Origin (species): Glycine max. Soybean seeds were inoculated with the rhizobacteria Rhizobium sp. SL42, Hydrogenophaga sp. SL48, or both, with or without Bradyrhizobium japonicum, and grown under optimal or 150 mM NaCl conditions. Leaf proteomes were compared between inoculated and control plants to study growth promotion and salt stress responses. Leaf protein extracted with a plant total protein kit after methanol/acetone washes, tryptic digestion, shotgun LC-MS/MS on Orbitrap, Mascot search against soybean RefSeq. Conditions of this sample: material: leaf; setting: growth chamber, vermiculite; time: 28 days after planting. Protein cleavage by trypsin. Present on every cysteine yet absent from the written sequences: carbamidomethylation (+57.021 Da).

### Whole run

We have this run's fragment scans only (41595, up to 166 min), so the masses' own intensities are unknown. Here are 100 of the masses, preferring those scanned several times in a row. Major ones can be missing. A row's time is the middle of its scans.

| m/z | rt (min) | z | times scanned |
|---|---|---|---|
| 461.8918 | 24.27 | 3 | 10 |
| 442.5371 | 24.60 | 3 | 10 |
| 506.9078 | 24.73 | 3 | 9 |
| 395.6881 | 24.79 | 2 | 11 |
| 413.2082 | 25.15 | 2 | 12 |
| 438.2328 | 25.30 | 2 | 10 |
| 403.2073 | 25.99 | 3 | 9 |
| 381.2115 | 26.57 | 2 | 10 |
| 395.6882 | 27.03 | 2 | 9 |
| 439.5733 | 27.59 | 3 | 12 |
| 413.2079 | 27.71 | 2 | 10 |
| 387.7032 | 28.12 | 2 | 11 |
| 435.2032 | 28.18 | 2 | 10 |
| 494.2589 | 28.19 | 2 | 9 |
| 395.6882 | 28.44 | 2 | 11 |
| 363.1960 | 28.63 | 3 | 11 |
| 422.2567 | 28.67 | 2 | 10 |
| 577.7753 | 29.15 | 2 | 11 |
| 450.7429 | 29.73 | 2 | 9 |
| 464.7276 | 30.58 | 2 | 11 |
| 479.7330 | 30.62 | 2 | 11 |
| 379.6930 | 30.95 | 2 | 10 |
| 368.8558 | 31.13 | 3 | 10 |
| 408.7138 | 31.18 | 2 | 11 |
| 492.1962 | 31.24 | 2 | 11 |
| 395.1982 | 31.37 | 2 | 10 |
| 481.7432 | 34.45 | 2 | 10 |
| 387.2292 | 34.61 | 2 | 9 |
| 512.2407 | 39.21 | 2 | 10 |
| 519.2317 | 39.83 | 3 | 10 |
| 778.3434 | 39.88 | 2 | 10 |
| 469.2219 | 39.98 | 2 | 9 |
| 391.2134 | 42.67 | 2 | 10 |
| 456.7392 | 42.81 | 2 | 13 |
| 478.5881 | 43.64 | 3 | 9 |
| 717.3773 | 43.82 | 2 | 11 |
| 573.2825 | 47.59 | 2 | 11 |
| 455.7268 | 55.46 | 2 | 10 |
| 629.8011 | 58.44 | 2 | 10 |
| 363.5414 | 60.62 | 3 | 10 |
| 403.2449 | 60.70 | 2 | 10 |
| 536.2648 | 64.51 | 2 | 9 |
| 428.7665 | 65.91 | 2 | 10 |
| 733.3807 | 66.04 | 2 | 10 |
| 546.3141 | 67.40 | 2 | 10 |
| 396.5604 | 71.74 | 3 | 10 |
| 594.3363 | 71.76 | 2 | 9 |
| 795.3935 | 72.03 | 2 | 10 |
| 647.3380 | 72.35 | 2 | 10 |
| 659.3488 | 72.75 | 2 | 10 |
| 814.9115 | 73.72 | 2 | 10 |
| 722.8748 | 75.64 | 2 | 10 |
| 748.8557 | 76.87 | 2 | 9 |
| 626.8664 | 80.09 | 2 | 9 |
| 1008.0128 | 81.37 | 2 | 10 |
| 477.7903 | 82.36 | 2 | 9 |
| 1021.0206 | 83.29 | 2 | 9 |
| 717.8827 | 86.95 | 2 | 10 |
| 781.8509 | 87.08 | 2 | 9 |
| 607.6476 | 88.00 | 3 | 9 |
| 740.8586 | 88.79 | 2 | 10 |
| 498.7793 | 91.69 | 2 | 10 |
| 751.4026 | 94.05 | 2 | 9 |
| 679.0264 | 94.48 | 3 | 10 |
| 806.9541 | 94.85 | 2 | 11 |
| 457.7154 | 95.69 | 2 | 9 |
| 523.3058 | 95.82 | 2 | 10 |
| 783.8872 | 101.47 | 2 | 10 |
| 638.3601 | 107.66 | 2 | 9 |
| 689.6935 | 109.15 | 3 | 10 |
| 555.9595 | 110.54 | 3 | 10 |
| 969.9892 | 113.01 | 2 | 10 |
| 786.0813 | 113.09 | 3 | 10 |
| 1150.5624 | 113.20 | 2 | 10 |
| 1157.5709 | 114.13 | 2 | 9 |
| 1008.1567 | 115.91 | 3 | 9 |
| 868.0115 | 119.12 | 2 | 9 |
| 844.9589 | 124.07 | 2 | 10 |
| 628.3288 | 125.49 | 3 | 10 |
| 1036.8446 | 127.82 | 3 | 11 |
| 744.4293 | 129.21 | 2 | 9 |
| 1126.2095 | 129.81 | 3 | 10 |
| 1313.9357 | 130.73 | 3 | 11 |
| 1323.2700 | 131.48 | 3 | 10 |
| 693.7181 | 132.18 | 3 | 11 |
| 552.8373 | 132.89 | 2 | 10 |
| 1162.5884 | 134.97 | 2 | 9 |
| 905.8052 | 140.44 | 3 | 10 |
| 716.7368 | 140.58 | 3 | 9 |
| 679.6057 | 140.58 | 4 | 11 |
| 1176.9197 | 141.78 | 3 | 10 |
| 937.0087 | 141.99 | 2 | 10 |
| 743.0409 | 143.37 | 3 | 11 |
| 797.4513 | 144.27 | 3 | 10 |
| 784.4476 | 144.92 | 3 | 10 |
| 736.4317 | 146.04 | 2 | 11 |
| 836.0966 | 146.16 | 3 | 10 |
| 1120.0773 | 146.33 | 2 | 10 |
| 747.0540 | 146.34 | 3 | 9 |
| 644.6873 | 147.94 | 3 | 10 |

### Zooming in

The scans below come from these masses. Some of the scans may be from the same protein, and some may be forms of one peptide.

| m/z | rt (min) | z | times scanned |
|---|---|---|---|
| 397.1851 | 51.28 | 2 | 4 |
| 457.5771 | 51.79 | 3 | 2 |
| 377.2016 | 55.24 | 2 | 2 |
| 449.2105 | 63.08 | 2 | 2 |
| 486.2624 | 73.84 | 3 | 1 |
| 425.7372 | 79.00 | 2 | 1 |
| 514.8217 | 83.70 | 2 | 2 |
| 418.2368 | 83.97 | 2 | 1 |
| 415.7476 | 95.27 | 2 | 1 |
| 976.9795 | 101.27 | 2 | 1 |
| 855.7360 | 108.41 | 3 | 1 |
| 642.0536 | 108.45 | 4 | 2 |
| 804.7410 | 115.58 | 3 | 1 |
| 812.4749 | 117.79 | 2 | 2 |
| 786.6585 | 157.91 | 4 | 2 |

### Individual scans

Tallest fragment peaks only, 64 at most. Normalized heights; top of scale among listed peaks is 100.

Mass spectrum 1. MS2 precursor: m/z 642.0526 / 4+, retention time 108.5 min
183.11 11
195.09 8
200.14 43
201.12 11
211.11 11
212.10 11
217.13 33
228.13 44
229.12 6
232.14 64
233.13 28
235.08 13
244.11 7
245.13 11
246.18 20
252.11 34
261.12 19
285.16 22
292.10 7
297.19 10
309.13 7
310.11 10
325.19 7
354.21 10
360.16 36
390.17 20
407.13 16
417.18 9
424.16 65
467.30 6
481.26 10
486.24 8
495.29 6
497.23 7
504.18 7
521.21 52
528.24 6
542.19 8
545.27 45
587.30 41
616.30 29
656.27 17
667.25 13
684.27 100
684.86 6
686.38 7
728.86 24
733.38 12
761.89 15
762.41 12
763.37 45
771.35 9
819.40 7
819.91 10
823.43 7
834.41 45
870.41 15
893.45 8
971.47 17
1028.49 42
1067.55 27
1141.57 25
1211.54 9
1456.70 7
Best hit: NHGDPYPFDGPGGILGHAFAPTDGR, probability 99%
Protein: Metalloendoproteinase 1 (P29136)
Peak labels: 195.09 is int HG; 212.10 is int GPG; 217.13 is int PF-CO; 232.14 is y(2); 233.13 is int PY-CO; 235.08 is b(2)-NH3; 245.13 is int PF; 252.11 is b(2); 261.12 is int PY; 292.10 is b(3)-NH3; 309.13 is b(3); 310.11 is int HGD; 325.19 is int PGGI; 360.16 is int PFD; 407.13 is b(4)-NH3; 417.18 is int PFDG; 424.16 is b(4); 486.24 is y(9)^2+; 495.29 is int PGGILG; 504.18 is b(5)-NH3; 521.21 is b(5); 528.24 is y(5)-NH3; 545.27 is y(5); 616.30 is y(6); 656.27 is b(13)^2+; 667.25 is b(6)-NH3; 684.27 is b(6); 684.86 is y(14)^2+; 733.38 is y(15)^2+; 761.89 is y(16)^2+; 763.37 is y(7); 819.40 is y(17)^2+; 819.91 is y(17)^2+ 13C; 834.41 is y(8); 971.47 is y(9); 1028.49 is y(10); 1141.57 is y(11)
Probably mixed in: NLGWPYEPFHVPEDVK/3 at m/z 642.98, with 228.13 is b(2); 246.18 is y(2); 285.16 is b(3); 587.30 is y(5); 823.43 is y(7); 1067.55 is y(9); 1456.70 is y(12)

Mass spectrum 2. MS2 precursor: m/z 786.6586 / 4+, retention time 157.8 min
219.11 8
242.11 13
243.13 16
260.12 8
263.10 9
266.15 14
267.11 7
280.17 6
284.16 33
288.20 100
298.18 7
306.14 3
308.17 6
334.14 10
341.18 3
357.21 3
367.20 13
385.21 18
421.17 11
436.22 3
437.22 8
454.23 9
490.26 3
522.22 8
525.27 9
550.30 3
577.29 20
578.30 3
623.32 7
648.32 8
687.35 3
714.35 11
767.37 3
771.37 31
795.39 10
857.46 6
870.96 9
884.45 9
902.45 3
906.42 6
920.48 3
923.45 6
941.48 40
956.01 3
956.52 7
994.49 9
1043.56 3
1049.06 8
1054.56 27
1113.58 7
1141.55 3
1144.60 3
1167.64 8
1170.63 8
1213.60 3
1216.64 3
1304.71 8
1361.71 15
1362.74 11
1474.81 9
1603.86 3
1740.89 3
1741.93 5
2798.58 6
Best hit: SPVTSAFDLESVAVHEIGHLLGLGHSSDLR, probability 99%
Protein: Metalloendoproteinase 1 (P29136)
Peak labels: 219.11 is int AF; 242.11 is int TSA-H2O; 243.13 is int LE; 260.12 is int TSA; 263.10 is int FD; 266.15 is b(3)-H2O; 267.11 is int HE; 280.17 is int PVT-H2O; 284.16 is b(3); 288.20 is y(2); 298.18 is int PVT; 306.14 is int SAF; 308.17 is int AVH; 334.14 is int AFD; 357.21 is a(4); 367.20 is b(4)-H2O; 385.21 is b(4); 421.17 is int SAFD; 437.22 is int AVHE; 454.23 is b(5)-H2O; 490.26 is y(4); 525.27 is b(6)-H2O; 577.29 is y(5); 714.35 is y(6); 771.37 is y(7); 870.96 is y(16)^2+; 884.45 is y(8); 920.48 is y(17)^2+; 941.48 is y(9); 956.01 is y(18)^2+; 1049.06 is y(20)^2+; 1054.56 is y(10); 1113.58 is y(21)^2+; 1167.64 is y(11); 1304.71 is y(12); 1361.71 is y(13); 1474.81 is y(14); 1603.86 is y(15); 1740.89 is y(16)

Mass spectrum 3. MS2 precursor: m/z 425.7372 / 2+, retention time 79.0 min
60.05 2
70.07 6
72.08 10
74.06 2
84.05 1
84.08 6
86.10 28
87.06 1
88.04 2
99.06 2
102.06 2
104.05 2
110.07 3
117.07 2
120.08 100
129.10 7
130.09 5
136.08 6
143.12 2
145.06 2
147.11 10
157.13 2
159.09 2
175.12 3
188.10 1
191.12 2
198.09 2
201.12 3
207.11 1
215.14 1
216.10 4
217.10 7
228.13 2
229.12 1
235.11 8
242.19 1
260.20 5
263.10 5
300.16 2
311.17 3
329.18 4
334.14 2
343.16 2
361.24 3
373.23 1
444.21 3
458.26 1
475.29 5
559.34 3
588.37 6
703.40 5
Best hit: FDINTLK, probability 95%
Protein: Metalloendoproteinase 1 (P29136)
Peak labels: 74.06 is Imm-T; 84.08 is Imm-K-NH3; 86.10 is Imm-L/I; 87.06 is Imm-N; 88.04 is Imm-D; 120.08 is Imm-F; 129.10 is y(1)-H2O; 130.09 is y(1)-NH3; 147.11 is y(1); 188.10 is int NT-CO; 198.09 is int NT-H2O; 201.12 is int DI-CO; 215.14 is int TL; 216.10 is int NT; 228.13 is int IN; 229.12 is int DI; 235.11 is a(2); 242.19 is y(2)-H2O; 260.20 is y(2); 263.10 is b(2); 311.17 is int INT-H2O; 329.18 is int INT; 343.16 is int DIN; 361.24 is y(3); 444.21 is int DINT; 458.26 is y(4)-NH3; 475.29 is y(4); 588.37 is y(5); 703.40 is y(6)

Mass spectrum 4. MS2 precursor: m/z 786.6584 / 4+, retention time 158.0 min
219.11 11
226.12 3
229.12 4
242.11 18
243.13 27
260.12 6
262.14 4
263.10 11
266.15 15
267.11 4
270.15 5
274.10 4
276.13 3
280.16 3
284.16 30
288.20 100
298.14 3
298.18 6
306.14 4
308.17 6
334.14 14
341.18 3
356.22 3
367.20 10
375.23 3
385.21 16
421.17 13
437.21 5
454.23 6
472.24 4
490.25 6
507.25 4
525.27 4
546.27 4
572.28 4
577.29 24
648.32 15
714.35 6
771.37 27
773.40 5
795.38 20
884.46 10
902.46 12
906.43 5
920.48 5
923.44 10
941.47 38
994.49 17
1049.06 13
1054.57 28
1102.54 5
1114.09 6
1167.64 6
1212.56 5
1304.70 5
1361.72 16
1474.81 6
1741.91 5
The same precursor as scan 2 and at about the same time. Shared peaks include scan 2's y(9), y(10), y(11), y(12), y(13), y(14), y(17)^2+ and y(20)^2+.
Best hit: SPVTSAFDLESVAVHEIGHLLGLGHSSDLR, probability 99%
Protein: Metalloendoproteinase 1 (P29136)
Peak labels: 219.11 is int AF; 229.12 is int DL; 242.11 is int TSA-H2O; 243.13 is int LE; 260.12 is int TSA; 263.10 is int FD; 266.15 is b(3)-H2O; 267.11 is int HE; 280.16 is int PVT-H2O; 284.16 is b(3); 288.20 is y(2); 298.18 is int PVT; 306.14 is int SAF; 308.17 is int AVH; 334.14 is int AFD; 367.20 is b(4)-H2O; 385.21 is b(4); 421.17 is int SAFD; 437.21 is int AVHE; 454.23 is b(5)-H2O; 472.24 is b(5); 490.25 is y(4); 525.27 is b(6)-H2O; 577.29 is y(5); 714.35 is y(6); 771.37 is y(7); 884.46 is y(8); 920.48 is y(17)^2+; 941.47 is y(9); 1049.06 is y(20)^2+; 1054.57 is y(10); 1167.64 is y(11); 1304.70 is y(12); 1361.72 is y(13); 1474.81 is y(14)

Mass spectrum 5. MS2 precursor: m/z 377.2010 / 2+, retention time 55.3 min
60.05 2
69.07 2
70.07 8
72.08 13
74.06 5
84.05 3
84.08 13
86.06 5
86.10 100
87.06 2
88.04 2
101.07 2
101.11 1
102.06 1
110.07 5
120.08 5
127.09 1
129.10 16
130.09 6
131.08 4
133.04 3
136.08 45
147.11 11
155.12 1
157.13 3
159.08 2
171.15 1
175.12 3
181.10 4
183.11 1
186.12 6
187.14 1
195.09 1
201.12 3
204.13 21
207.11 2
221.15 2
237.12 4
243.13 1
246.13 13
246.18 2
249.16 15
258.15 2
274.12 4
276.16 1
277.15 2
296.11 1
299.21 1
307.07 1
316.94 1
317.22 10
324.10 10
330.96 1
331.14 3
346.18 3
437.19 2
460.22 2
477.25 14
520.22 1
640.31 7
Best hit: LSMAGFK, probability 60% / something else, probability 40%
Protein: Uncharacterized protein (LOC100776109, I1MQZ7), if the peptide is right
Peak labels: 60.05 is Imm-S; 84.08 is Imm-K-NH3; 86.10 is Imm-L/I; 101.11 is Imm-K; 120.08 is Imm-F; 129.10 is y(1)-H2O; 130.09 is y(1)-NH3; 147.11 is y(1); 183.11 is b(2)-H2O; 201.12 is b(2); 277.15 is y(2)-NH3; 460.22 is b(5); 640.31 is y(6)

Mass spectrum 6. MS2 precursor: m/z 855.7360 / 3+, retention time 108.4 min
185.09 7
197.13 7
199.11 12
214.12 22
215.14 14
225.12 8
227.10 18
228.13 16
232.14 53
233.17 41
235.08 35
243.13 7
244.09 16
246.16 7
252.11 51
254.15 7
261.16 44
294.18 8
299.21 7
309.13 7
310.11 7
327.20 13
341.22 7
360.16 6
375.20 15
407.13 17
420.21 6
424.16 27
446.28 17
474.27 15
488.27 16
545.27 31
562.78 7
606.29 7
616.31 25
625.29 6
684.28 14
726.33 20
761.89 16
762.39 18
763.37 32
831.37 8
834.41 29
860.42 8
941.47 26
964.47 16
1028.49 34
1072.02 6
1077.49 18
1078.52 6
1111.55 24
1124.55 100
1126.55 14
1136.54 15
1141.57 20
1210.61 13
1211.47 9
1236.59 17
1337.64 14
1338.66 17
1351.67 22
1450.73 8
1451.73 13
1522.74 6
Same neutral mass as scan 1, at another charge and at about the same time. Shared peaks include scan 1's y(2), y(5), y(6), y(7), y(8), y(10), y(11) and y(16)^2+.
Best hit: NHGDPYPFDGPGGILGHAFAPTDGR, probability 99%
Protein: Metalloendoproteinase 1 (P29136)
Peak labels: 199.11 is int PT; 228.13 is int GGI; 232.14 is y(2); 235.08 is b(2)-NH3; 252.11 is b(2); 309.13 is b(3); 310.11 is int HGD; 341.22 is int GGIL; 360.16 is int PFD; 407.13 is b(4)-NH3; 424.16 is b(4); 545.27 is y(5); 562.78 is y(11)-NH3^2+; 616.31 is y(6); 684.28 is b(6); 761.89 is y(16)^2+; 762.39 is y(16)^2+ 13C; 763.37 is y(7); 834.41 is y(8); 941.47 is y(19)^2+; 1028.49 is y(10); 1124.55 is y(11)-NH3; 1141.57 is y(11); 1351.67 is y(14)-NH3

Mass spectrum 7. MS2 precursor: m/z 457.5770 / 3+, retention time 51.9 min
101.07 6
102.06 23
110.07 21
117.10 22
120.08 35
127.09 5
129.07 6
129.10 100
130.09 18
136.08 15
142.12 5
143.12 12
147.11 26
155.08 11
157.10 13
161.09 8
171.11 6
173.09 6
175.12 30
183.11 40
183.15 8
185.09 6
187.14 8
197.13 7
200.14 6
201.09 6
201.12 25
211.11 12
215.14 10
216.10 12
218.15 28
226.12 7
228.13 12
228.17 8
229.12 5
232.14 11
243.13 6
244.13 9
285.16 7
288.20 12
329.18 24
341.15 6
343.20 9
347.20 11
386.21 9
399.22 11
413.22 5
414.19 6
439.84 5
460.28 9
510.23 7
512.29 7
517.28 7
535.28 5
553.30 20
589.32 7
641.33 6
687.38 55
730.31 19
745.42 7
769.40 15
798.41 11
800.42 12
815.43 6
Best hit: EVVKDPNELEAK, probability 99%
Protein: Uncharacterized protein (LOC100805184, I1N4L5)
Peak labels: 102.06 is a(1); 129.10 is y(1)-H2O; 130.09 is y(1)-NH3; 147.11 is y(1); 200.14 is y(2)-H2O; 201.12 is a(2); 211.11 is b(2)-H2O; 218.15 is y(2); 229.12 is b(2); 329.18 is y(3)-H2O; 341.15 is int PNE; 343.20 is int VKD; 347.20 is y(3); 460.28 is y(4); 553.30 is b(5)-H2O; 589.32 is y(5); 800.42 is y(7)
Probably mixed in: LTNTAVGAEVTHR/3 at m/z 456.91, with 175.12 is y(1); 215.14 is b(2); 413.22 is y(3); 512.29 is y(4); 641.33 is y(5); 769.40 is y(7)

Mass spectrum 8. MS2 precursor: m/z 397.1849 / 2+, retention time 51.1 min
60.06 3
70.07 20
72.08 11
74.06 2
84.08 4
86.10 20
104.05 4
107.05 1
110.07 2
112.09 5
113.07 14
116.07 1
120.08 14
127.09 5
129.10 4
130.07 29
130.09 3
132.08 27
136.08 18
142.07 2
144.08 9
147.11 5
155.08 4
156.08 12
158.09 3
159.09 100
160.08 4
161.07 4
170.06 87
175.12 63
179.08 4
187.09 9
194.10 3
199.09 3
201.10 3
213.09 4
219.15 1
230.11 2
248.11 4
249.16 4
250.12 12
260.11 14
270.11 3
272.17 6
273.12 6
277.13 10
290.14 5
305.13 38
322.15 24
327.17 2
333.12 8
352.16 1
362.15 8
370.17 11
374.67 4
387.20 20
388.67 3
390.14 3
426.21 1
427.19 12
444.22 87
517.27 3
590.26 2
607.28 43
Best hit: no confident match

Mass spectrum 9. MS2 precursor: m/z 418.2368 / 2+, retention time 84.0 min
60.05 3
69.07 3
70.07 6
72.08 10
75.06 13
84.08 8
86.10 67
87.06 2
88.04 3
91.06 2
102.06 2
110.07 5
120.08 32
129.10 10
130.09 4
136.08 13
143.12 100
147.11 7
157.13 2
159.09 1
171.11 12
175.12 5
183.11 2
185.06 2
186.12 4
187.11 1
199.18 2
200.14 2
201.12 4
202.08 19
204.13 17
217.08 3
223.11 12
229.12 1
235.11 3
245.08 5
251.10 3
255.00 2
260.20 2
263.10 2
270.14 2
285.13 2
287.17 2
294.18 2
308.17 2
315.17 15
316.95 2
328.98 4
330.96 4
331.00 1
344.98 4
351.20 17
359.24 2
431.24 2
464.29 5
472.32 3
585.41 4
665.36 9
Best hit: GISNLFGK, probability 98%
Protein: indole-3-glycerol-phosphate synthase (LOC100790882, I1JIA7)
Peak labels: 60.05 is Imm-S; 84.08 is Imm-K-NH3; 86.10 is Imm-L/I; 87.06 is Imm-N; 120.08 is Imm-F; 129.10 is y(1)-H2O; 130.09 is y(1)-NH3; 143.12 is a(2); 147.11 is y(1); 171.11 is b(2); 183.11 is int IS-H2O; 186.12 is y(2)-H2O; 187.11 is y(2)-NH3; 201.12 is int IS; 202.08 is int SN; 204.13 is y(2); 315.17 is int ISN; 351.20 is y(3); 464.29 is y(4); 665.36 is y(6)

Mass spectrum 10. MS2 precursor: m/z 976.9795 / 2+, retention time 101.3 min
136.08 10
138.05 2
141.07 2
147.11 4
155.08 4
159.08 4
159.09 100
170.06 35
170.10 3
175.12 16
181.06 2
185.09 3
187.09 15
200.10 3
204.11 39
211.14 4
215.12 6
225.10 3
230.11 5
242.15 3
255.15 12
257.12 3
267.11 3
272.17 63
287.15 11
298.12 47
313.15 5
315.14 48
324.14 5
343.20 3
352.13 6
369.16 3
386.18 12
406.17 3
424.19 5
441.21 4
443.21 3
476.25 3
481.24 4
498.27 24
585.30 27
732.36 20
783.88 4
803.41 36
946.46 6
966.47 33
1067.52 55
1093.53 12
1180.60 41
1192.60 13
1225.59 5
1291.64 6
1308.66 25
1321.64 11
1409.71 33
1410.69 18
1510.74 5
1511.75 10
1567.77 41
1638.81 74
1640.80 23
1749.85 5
Best hit: WQAGTTQLTYAFSPEPR, probability 99%
Protein: Metalloendoproteinase 1 (P29136)
Peak labels: 136.08 is Imm-Y; 159.09 is Imm-W; 175.12 is y(1); 185.09 is int SP; 200.10 is int QA; 230.11 is int TQ; 242.15 is int QL; 255.15 is y(2)-NH3; 257.12 is int QAG; 272.17 is y(2); 287.15 is a(2); 298.12 is b(2)-NH3; 315.14 is b(2); 343.20 is int TQL; 369.16 is b(3)-NH3; 386.18 is b(3); 443.21 is b(4); 481.24 is y(4)-NH3; 498.27 is y(4); 585.30 is y(5); 732.36 is y(6); 803.41 is y(7); 966.47 is y(8); 1067.52 is y(9); 1180.60 is y(10); 1291.64 is y(11)-NH3; 1308.66 is y(11); 1409.71 is y(12); 1510.74 is y(13); 1567.77 is y(14); 1638.81 is y(15); 1749.85 is y(16)-NH3

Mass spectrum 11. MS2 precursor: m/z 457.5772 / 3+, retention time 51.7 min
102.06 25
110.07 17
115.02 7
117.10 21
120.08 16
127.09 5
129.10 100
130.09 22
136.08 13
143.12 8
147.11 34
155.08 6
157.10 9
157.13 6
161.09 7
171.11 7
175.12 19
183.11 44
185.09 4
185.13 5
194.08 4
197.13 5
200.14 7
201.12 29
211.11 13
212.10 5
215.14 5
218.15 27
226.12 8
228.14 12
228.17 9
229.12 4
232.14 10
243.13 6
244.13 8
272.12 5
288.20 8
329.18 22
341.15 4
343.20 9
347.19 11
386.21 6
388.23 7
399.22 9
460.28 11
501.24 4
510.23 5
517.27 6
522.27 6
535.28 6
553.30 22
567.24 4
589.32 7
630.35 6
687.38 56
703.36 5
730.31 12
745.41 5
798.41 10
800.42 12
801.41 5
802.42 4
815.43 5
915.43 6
The same precursor as scan 7 and at about the same time. Shared peaks include that scan's b(2), y(1), y(2), y(3), y(4), y(5) and y(7).
Best hit: EVVKDPNELEAK, probability 99%
Protein: Uncharacterized protein (LOC100805184, I1N4L5)
Peak labels: 102.06 is a(1); 129.10 is y(1)-H2O; 130.09 is y(1)-NH3; 147.11 is y(1); 200.14 is y(2)-H2O; 201.12 is a(2); 211.11 is b(2)-H2O; 218.15 is y(2); 229.12 is b(2); 329.18 is y(3)-H2O; 341.15 is int PNE; 343.20 is int VKD; 347.19 is y(3); 460.28 is y(4); 522.27 is y(9)^2+; 553.30 is b(5)-H2O; 589.32 is y(5); 703.36 is y(6); 800.42 is y(7); 915.43 is y(8)

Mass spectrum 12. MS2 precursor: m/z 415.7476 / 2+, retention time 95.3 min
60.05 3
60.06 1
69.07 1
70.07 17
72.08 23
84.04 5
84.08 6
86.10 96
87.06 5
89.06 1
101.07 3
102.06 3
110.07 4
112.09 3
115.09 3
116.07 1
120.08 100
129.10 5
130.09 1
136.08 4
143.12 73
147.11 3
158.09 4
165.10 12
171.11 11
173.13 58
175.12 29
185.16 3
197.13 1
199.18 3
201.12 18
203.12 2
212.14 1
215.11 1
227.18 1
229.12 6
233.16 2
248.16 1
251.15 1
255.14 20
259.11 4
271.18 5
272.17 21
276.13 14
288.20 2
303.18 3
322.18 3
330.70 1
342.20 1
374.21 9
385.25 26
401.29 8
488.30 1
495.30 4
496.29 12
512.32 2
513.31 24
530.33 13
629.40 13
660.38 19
Best hit: GLFQLPR, probability 98%
Protein: Uncharacterized protein (LOC100805184, I1N4L5)
Peak labels: 70.07 is Imm-P; 84.04 is Imm-Q-NH3; 86.10 is Imm-L/I; 101.07 is Imm-Q; 112.09 is Imm-R-NH3; 120.08 is Imm-F; 143.12 is a(2); 158.09 is y(1)-NH3; 171.11 is b(2); 175.12 is y(1); 255.14 is y(2)-NH3; 272.17 is y(2); 276.13 is int FQ; 322.18 is y(5)-NH3^2+; 330.70 is y(5)^2+; 385.25 is y(3); 495.30 is y(4)-H2O; 496.29 is y(4)-NH3; 513.31 is y(4); 660.38 is y(5)

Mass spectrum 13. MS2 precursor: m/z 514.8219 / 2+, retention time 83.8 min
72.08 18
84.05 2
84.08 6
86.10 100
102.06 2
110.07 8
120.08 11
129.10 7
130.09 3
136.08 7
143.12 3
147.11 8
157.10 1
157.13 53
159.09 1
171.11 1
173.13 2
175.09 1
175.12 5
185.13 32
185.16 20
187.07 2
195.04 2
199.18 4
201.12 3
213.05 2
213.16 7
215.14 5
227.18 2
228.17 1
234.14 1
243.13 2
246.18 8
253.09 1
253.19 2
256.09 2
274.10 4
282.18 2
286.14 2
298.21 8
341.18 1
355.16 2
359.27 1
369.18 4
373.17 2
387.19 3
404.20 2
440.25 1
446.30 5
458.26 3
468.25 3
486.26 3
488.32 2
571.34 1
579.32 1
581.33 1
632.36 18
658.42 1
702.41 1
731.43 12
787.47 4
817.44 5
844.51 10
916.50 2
Best hit: AILVGESIVK, probability 99%
Protein: indole-3-glycerol-phosphate synthase (LOC100790882, I1JIA7)
Peak labels: 72.08 is Imm-V; 84.05 is Imm-E-H2O; 84.08 is Imm-K-NH3; 86.10 is Imm-L/I; 102.06 is Imm-E; 129.10 is y(1)-H2O; 130.09 is y(1)-NH3; 147.11 is y(1); 157.10 is int VG; 157.13 is a(2); 173.13 is int SI-CO; 185.13 is b(2); 185.16 is int LV-CO; 187.07 is int GE; 199.18 is int IL-CO; 201.12 is int SI; 213.16 is int LV; 227.18 is int IL; 228.17 is y(2)-H2O; 246.18 is y(2); 256.09 is int GES-H2O; 274.10 is int GES; 286.14 is int VGE; 298.21 is b(3); 359.27 is y(3); 387.19 is int GESI; 446.30 is y(4); 632.36 is y(6); 731.43 is y(7); 844.51 is y(8)

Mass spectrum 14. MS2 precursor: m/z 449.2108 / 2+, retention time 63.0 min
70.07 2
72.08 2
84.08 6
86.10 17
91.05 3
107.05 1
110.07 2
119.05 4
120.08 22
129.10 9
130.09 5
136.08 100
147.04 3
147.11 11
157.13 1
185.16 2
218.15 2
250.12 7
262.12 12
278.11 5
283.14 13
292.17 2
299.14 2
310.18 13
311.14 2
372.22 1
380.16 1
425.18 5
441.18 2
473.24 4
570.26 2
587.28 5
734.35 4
Best hit: no confident match

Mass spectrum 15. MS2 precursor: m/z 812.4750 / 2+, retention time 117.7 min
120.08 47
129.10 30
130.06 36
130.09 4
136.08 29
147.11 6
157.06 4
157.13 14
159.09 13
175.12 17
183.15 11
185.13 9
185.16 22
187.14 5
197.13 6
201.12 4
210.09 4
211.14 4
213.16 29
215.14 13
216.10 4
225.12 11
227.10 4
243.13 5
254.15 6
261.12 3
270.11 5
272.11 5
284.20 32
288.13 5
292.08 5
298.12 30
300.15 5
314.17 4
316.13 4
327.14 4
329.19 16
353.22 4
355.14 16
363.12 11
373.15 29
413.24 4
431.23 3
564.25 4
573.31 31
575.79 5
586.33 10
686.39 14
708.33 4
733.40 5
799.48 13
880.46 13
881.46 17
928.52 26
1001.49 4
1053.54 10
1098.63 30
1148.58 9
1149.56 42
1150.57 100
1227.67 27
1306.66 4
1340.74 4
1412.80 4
Best hit: VLAIEGIELIGINNR, probability 99%
Protein: indole-3-glycerol-phosphate synthase (LOC100790882, I1JIA7)
Peak labels: 175.12 is y(1); 185.16 is a(2); 213.16 is b(2); 284.20 is b(3); 300.15 is int IEG; 314.17 is int AIE; 413.24 is int IEGI; 573.31 is y(5); 686.39 is y(6); 799.48 is y(7); 928.52 is y(8); 1098.63 is y(10); 1227.67 is y(11); 1340.74 is y(12)
Probably mixed in: EWGVPGDFFGSLPGR/2 at m/z 810.89, with 316.13 is b(2); 329.19 is y(3); 373.15 is b(3); 586.33 is y(6); 733.40 is y(7); 1149.56 is y(11)

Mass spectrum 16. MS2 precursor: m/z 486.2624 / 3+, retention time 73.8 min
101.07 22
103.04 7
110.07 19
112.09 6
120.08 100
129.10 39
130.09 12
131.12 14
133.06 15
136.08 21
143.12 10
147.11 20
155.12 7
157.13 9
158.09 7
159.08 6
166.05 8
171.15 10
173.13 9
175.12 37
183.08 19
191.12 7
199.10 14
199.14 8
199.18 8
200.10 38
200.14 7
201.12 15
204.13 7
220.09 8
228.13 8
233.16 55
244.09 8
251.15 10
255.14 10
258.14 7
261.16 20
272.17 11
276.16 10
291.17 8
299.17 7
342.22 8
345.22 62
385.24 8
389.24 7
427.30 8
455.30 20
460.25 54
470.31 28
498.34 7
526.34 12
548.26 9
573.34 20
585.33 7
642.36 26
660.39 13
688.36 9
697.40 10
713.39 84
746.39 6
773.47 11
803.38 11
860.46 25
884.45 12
Best hit: KVNLAQDDIDGIR, probability 99%
Protein: Metalloendoproteinase 1 (P29136)
Peak labels: 101.07 is Imm-Q; 112.09 is Imm-R-NH3; 158.09 is y(1)-NH3; 175.12 is y(1); 299.17 is int NLA; 342.22 is b(3); 345.22 is y(3); 427.30 is a(4); 455.30 is b(4); 460.25 is y(4); 498.34 is a(5); 526.34 is b(5); 548.26 is b(10)-NH3^2+; 573.34 is y(5); 688.36 is y(6); 803.38 is y(7); 884.45 is b(8)

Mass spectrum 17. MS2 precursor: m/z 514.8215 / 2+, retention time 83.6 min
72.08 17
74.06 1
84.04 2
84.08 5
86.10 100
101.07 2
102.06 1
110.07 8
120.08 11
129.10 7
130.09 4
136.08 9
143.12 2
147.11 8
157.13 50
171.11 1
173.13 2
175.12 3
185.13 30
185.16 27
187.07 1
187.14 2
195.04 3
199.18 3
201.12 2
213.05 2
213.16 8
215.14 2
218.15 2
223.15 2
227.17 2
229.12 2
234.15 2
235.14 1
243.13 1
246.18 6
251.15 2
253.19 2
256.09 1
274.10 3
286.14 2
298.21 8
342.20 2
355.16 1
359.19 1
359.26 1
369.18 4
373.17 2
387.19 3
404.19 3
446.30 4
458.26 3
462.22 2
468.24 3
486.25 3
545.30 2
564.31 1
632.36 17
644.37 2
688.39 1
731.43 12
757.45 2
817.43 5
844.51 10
The same precursor as scan 13 and at about the same time. The peaks in common include that scan's b(3), y(1), y(2), y(3), y(4), y(6), y(7) and y(8).
Best hit: AILVGESIVK, probability 99%
Protein: indole-3-glycerol-phosphate synthase (LOC100790882, I1JIA7)
Peak labels: 72.08 is Imm-V; 84.04 is Imm-E-H2O; 84.08 is Imm-K-NH3; 86.10 is Imm-L/I; 102.06 is Imm-E; 129.10 is y(1)-H2O; 130.09 is y(1)-NH3; 147.11 is y(1); 157.13 is a(2); 173.13 is int SI-CO; 185.13 is b(2); 187.07 is int GE; 199.18 is int IL-CO; 201.12 is int SI; 227.17 is int IL; 246.18 is y(2); 256.09 is int GES-H2O; 274.10 is int GES; 286.14 is int VGE; 298.21 is b(3); 359.26 is y(3); 373.17 is int VGES; 387.19 is int GESI; 446.30 is y(4); 632.36 is y(6); 731.43 is y(7); 844.51 is y(8)
Probably mixed in: LVELLDEAK/2 at m/z 515.30, with 213.16 is b(2); 218.15 is y(2); 342.20 is b(3); 462.22 is y(4); 688.39 is y(6); 817.43 is y(7)

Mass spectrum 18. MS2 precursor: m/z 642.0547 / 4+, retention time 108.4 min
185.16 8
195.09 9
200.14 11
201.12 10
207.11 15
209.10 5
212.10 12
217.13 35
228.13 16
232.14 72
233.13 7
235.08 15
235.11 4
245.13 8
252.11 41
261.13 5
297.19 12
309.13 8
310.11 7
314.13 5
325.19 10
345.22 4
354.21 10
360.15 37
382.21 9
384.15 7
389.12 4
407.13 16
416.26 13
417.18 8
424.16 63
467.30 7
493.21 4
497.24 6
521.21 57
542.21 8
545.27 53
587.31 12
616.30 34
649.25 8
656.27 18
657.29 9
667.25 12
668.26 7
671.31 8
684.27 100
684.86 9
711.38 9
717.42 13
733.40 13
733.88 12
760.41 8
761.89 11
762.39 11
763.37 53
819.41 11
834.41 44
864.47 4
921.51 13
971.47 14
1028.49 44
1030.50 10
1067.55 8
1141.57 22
Same neutral mass as scan 6, in a different charge state and at about the same time. Recurring here: scan 6's y(2), y(5), y(6), y(7), y(8), y(10), y(11) and y(16)^2+.
Best hit: NHGDPYPFDGPGGILGHAFAPTDGR, probability 99%
Protein: Metalloendoproteinase 1 (P29136)
Peak labels: 195.09 is int HG; 209.10 is int HA; 212.10 is int GPG; 217.13 is int PF-CO; 228.13 is int GGI; 232.14 is y(2); 235.08 is b(2)-NH3; 245.13 is int PF; 252.11 is b(2); 309.13 is b(3); 310.11 is int HGD; 314.13 is int PTD; 325.19 is int PGGI; 360.15 is int PFD; 407.13 is b(4)-NH3; 417.18 is int PFDG; 424.16 is b(4); 493.21 is a(5); 521.21 is b(5); 542.21 is b(10)-NH3^2+; 545.27 is y(5); 616.30 is y(6); 656.27 is b(13)^2+; 667.25 is b(6)-NH3; 684.27 is b(6); 684.86 is y(14)^2+; 761.89 is y(16)^2+; 762.39 is y(16)^2+ 13C; 763.37 is y(7); 819.41 is y(17)^2+; 834.41 is y(8); 971.47 is y(9); 1028.49 is y(10); 1141.57 is y(11)

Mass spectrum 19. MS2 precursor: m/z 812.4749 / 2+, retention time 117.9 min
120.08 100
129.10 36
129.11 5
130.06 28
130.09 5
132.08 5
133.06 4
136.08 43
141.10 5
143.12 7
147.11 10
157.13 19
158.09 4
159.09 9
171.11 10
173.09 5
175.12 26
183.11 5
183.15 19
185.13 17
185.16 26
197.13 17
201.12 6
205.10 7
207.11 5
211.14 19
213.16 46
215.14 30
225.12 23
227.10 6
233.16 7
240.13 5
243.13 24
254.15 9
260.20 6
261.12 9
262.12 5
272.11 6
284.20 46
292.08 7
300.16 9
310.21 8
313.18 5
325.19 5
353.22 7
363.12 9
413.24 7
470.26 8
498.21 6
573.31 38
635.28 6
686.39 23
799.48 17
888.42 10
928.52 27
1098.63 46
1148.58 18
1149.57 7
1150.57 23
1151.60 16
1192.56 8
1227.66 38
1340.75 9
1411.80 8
Same precursor as scan 15 and at about the same time. Recurring here: that scan's y(1), y(5), y(6), y(7), y(8), y(10), y(11) and y(12).
Best hit: VLAIEGIELIGINNR, probability 99%
Protein: indole-3-glycerol-phosphate synthase (LOC100790882, I1JIA7)
Peak labels: 158.09 is y(1)-NH3; 175.12 is y(1); 185.16 is a(2); 213.16 is b(2); 284.20 is b(3); 300.16 is int IEG; 413.24 is int IEGI; 573.31 is y(5); 686.39 is y(6); 799.48 is y(7); 928.52 is y(8); 1098.63 is y(10); 1227.66 is y(11); 1340.75 is y(12); 1411.80 is y(13)

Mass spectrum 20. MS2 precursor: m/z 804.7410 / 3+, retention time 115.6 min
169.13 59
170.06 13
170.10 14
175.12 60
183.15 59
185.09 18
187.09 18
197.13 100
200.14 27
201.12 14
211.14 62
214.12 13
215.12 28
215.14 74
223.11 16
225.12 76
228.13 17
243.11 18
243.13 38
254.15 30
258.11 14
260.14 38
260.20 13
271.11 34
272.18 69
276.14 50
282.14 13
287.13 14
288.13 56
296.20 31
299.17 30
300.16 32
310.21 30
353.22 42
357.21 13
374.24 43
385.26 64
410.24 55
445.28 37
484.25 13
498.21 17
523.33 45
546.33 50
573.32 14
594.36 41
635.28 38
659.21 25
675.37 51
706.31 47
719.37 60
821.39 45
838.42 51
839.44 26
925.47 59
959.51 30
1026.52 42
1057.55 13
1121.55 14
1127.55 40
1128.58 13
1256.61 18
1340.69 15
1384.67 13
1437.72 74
Best hit: WTPVVNIAFQETTSYETANIK, probability 99%
Protein: Metalloendoproteinase 1 (P29136)
Peak labels: 260.14 is a(2); 260.20 is y(2); 287.13 is int TAN; 288.13 is b(2); 296.20 is int PVV; 299.17 is int NIA; 357.21 is y(3)-NH3; 374.24 is y(3); 410.24 is int PVVN; 445.28 is y(4); 484.25 is b(4); 523.33 is int PVVNI; 546.33 is y(5); 594.36 is int PVVNIA; 675.37 is y(6); 821.39 is y(7)-NH3; 838.42 is y(7); 925.47 is y(8); 1026.52 is y(9); 1127.55 is y(10); 1256.61 is y(11); 1384.67 is y(12)

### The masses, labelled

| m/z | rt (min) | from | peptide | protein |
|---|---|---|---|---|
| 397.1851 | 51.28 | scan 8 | unknown | - |
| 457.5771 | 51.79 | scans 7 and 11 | EVVKDPNELEAK | Uncharacterized protein (I1N4L5) |
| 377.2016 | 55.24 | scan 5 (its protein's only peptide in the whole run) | LSMAGFK (uncertain) | Uncharacterized protein (I1MQZ7), if the peptide is right (rests on one peptide) |
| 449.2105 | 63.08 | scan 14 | unknown | - |
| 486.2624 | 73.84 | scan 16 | KVNLAQDDIDGIR | Metalloendoproteinase 1 (P29136) |
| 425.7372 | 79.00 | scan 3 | FDINTLK | Metalloendoproteinase 1 (P29136) |
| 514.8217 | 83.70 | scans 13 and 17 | AILVGESIVK | indole-3-glycerol-phosphate synthase (I1JIA7) |
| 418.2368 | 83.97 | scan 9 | GISNLFGK | indole-3-glycerol-phosphate synthase (I1JIA7) |
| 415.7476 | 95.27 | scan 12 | GLFQLPR | Uncharacterized protein (I1N4L5) |
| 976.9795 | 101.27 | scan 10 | WQAGTTQLTYAFSPEPR | Metalloendoproteinase 1 (P29136) |
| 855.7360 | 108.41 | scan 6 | NHGDPYPFDGPGGILGHAFAPTDGR | Metalloendoproteinase 1 (P29136) |
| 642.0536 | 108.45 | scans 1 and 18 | NHGDPYPFDGPGGILGHAFAPTDGR | Metalloendoproteinase 1 (P29136) |
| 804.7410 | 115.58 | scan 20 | WTPVVNIAFQETTSYETANIK | Metalloendoproteinase 1 (P29136) |
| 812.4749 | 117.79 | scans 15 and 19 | VLAIEGIELIGINNR | indole-3-glycerol-phosphate synthase (I1JIA7) |
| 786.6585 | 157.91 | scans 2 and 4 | SPVTSAFDLESVAVHEIGHLLGLGHSSDLR | Metalloendoproteinase 1 (P29136) |

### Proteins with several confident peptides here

- Scans 1, 2, 3, 4, 6, 10, 16, 18 and 20: 6 peptides of Metalloendoproteinase 1 (P29136). These scans cover residues 100-106, 143-159, 175-195, 202-226, 244-273 and 286-298 of its 305 residues.
- Scans 7, 11 and 12: 2 peptides of Uncharacterized protein (LOC100805184, I1N4L5). These scans cover residues 201-212 and 242-248 of its 450 residues.
- Scans 9, 13, 15, 17 and 19: 3 peptides of indole-3-glycerol-phosphate synthase (LOC100790882, I1JIA7). These scans cover residues 298-312, 365-374 and 381-388 of its 393 residues.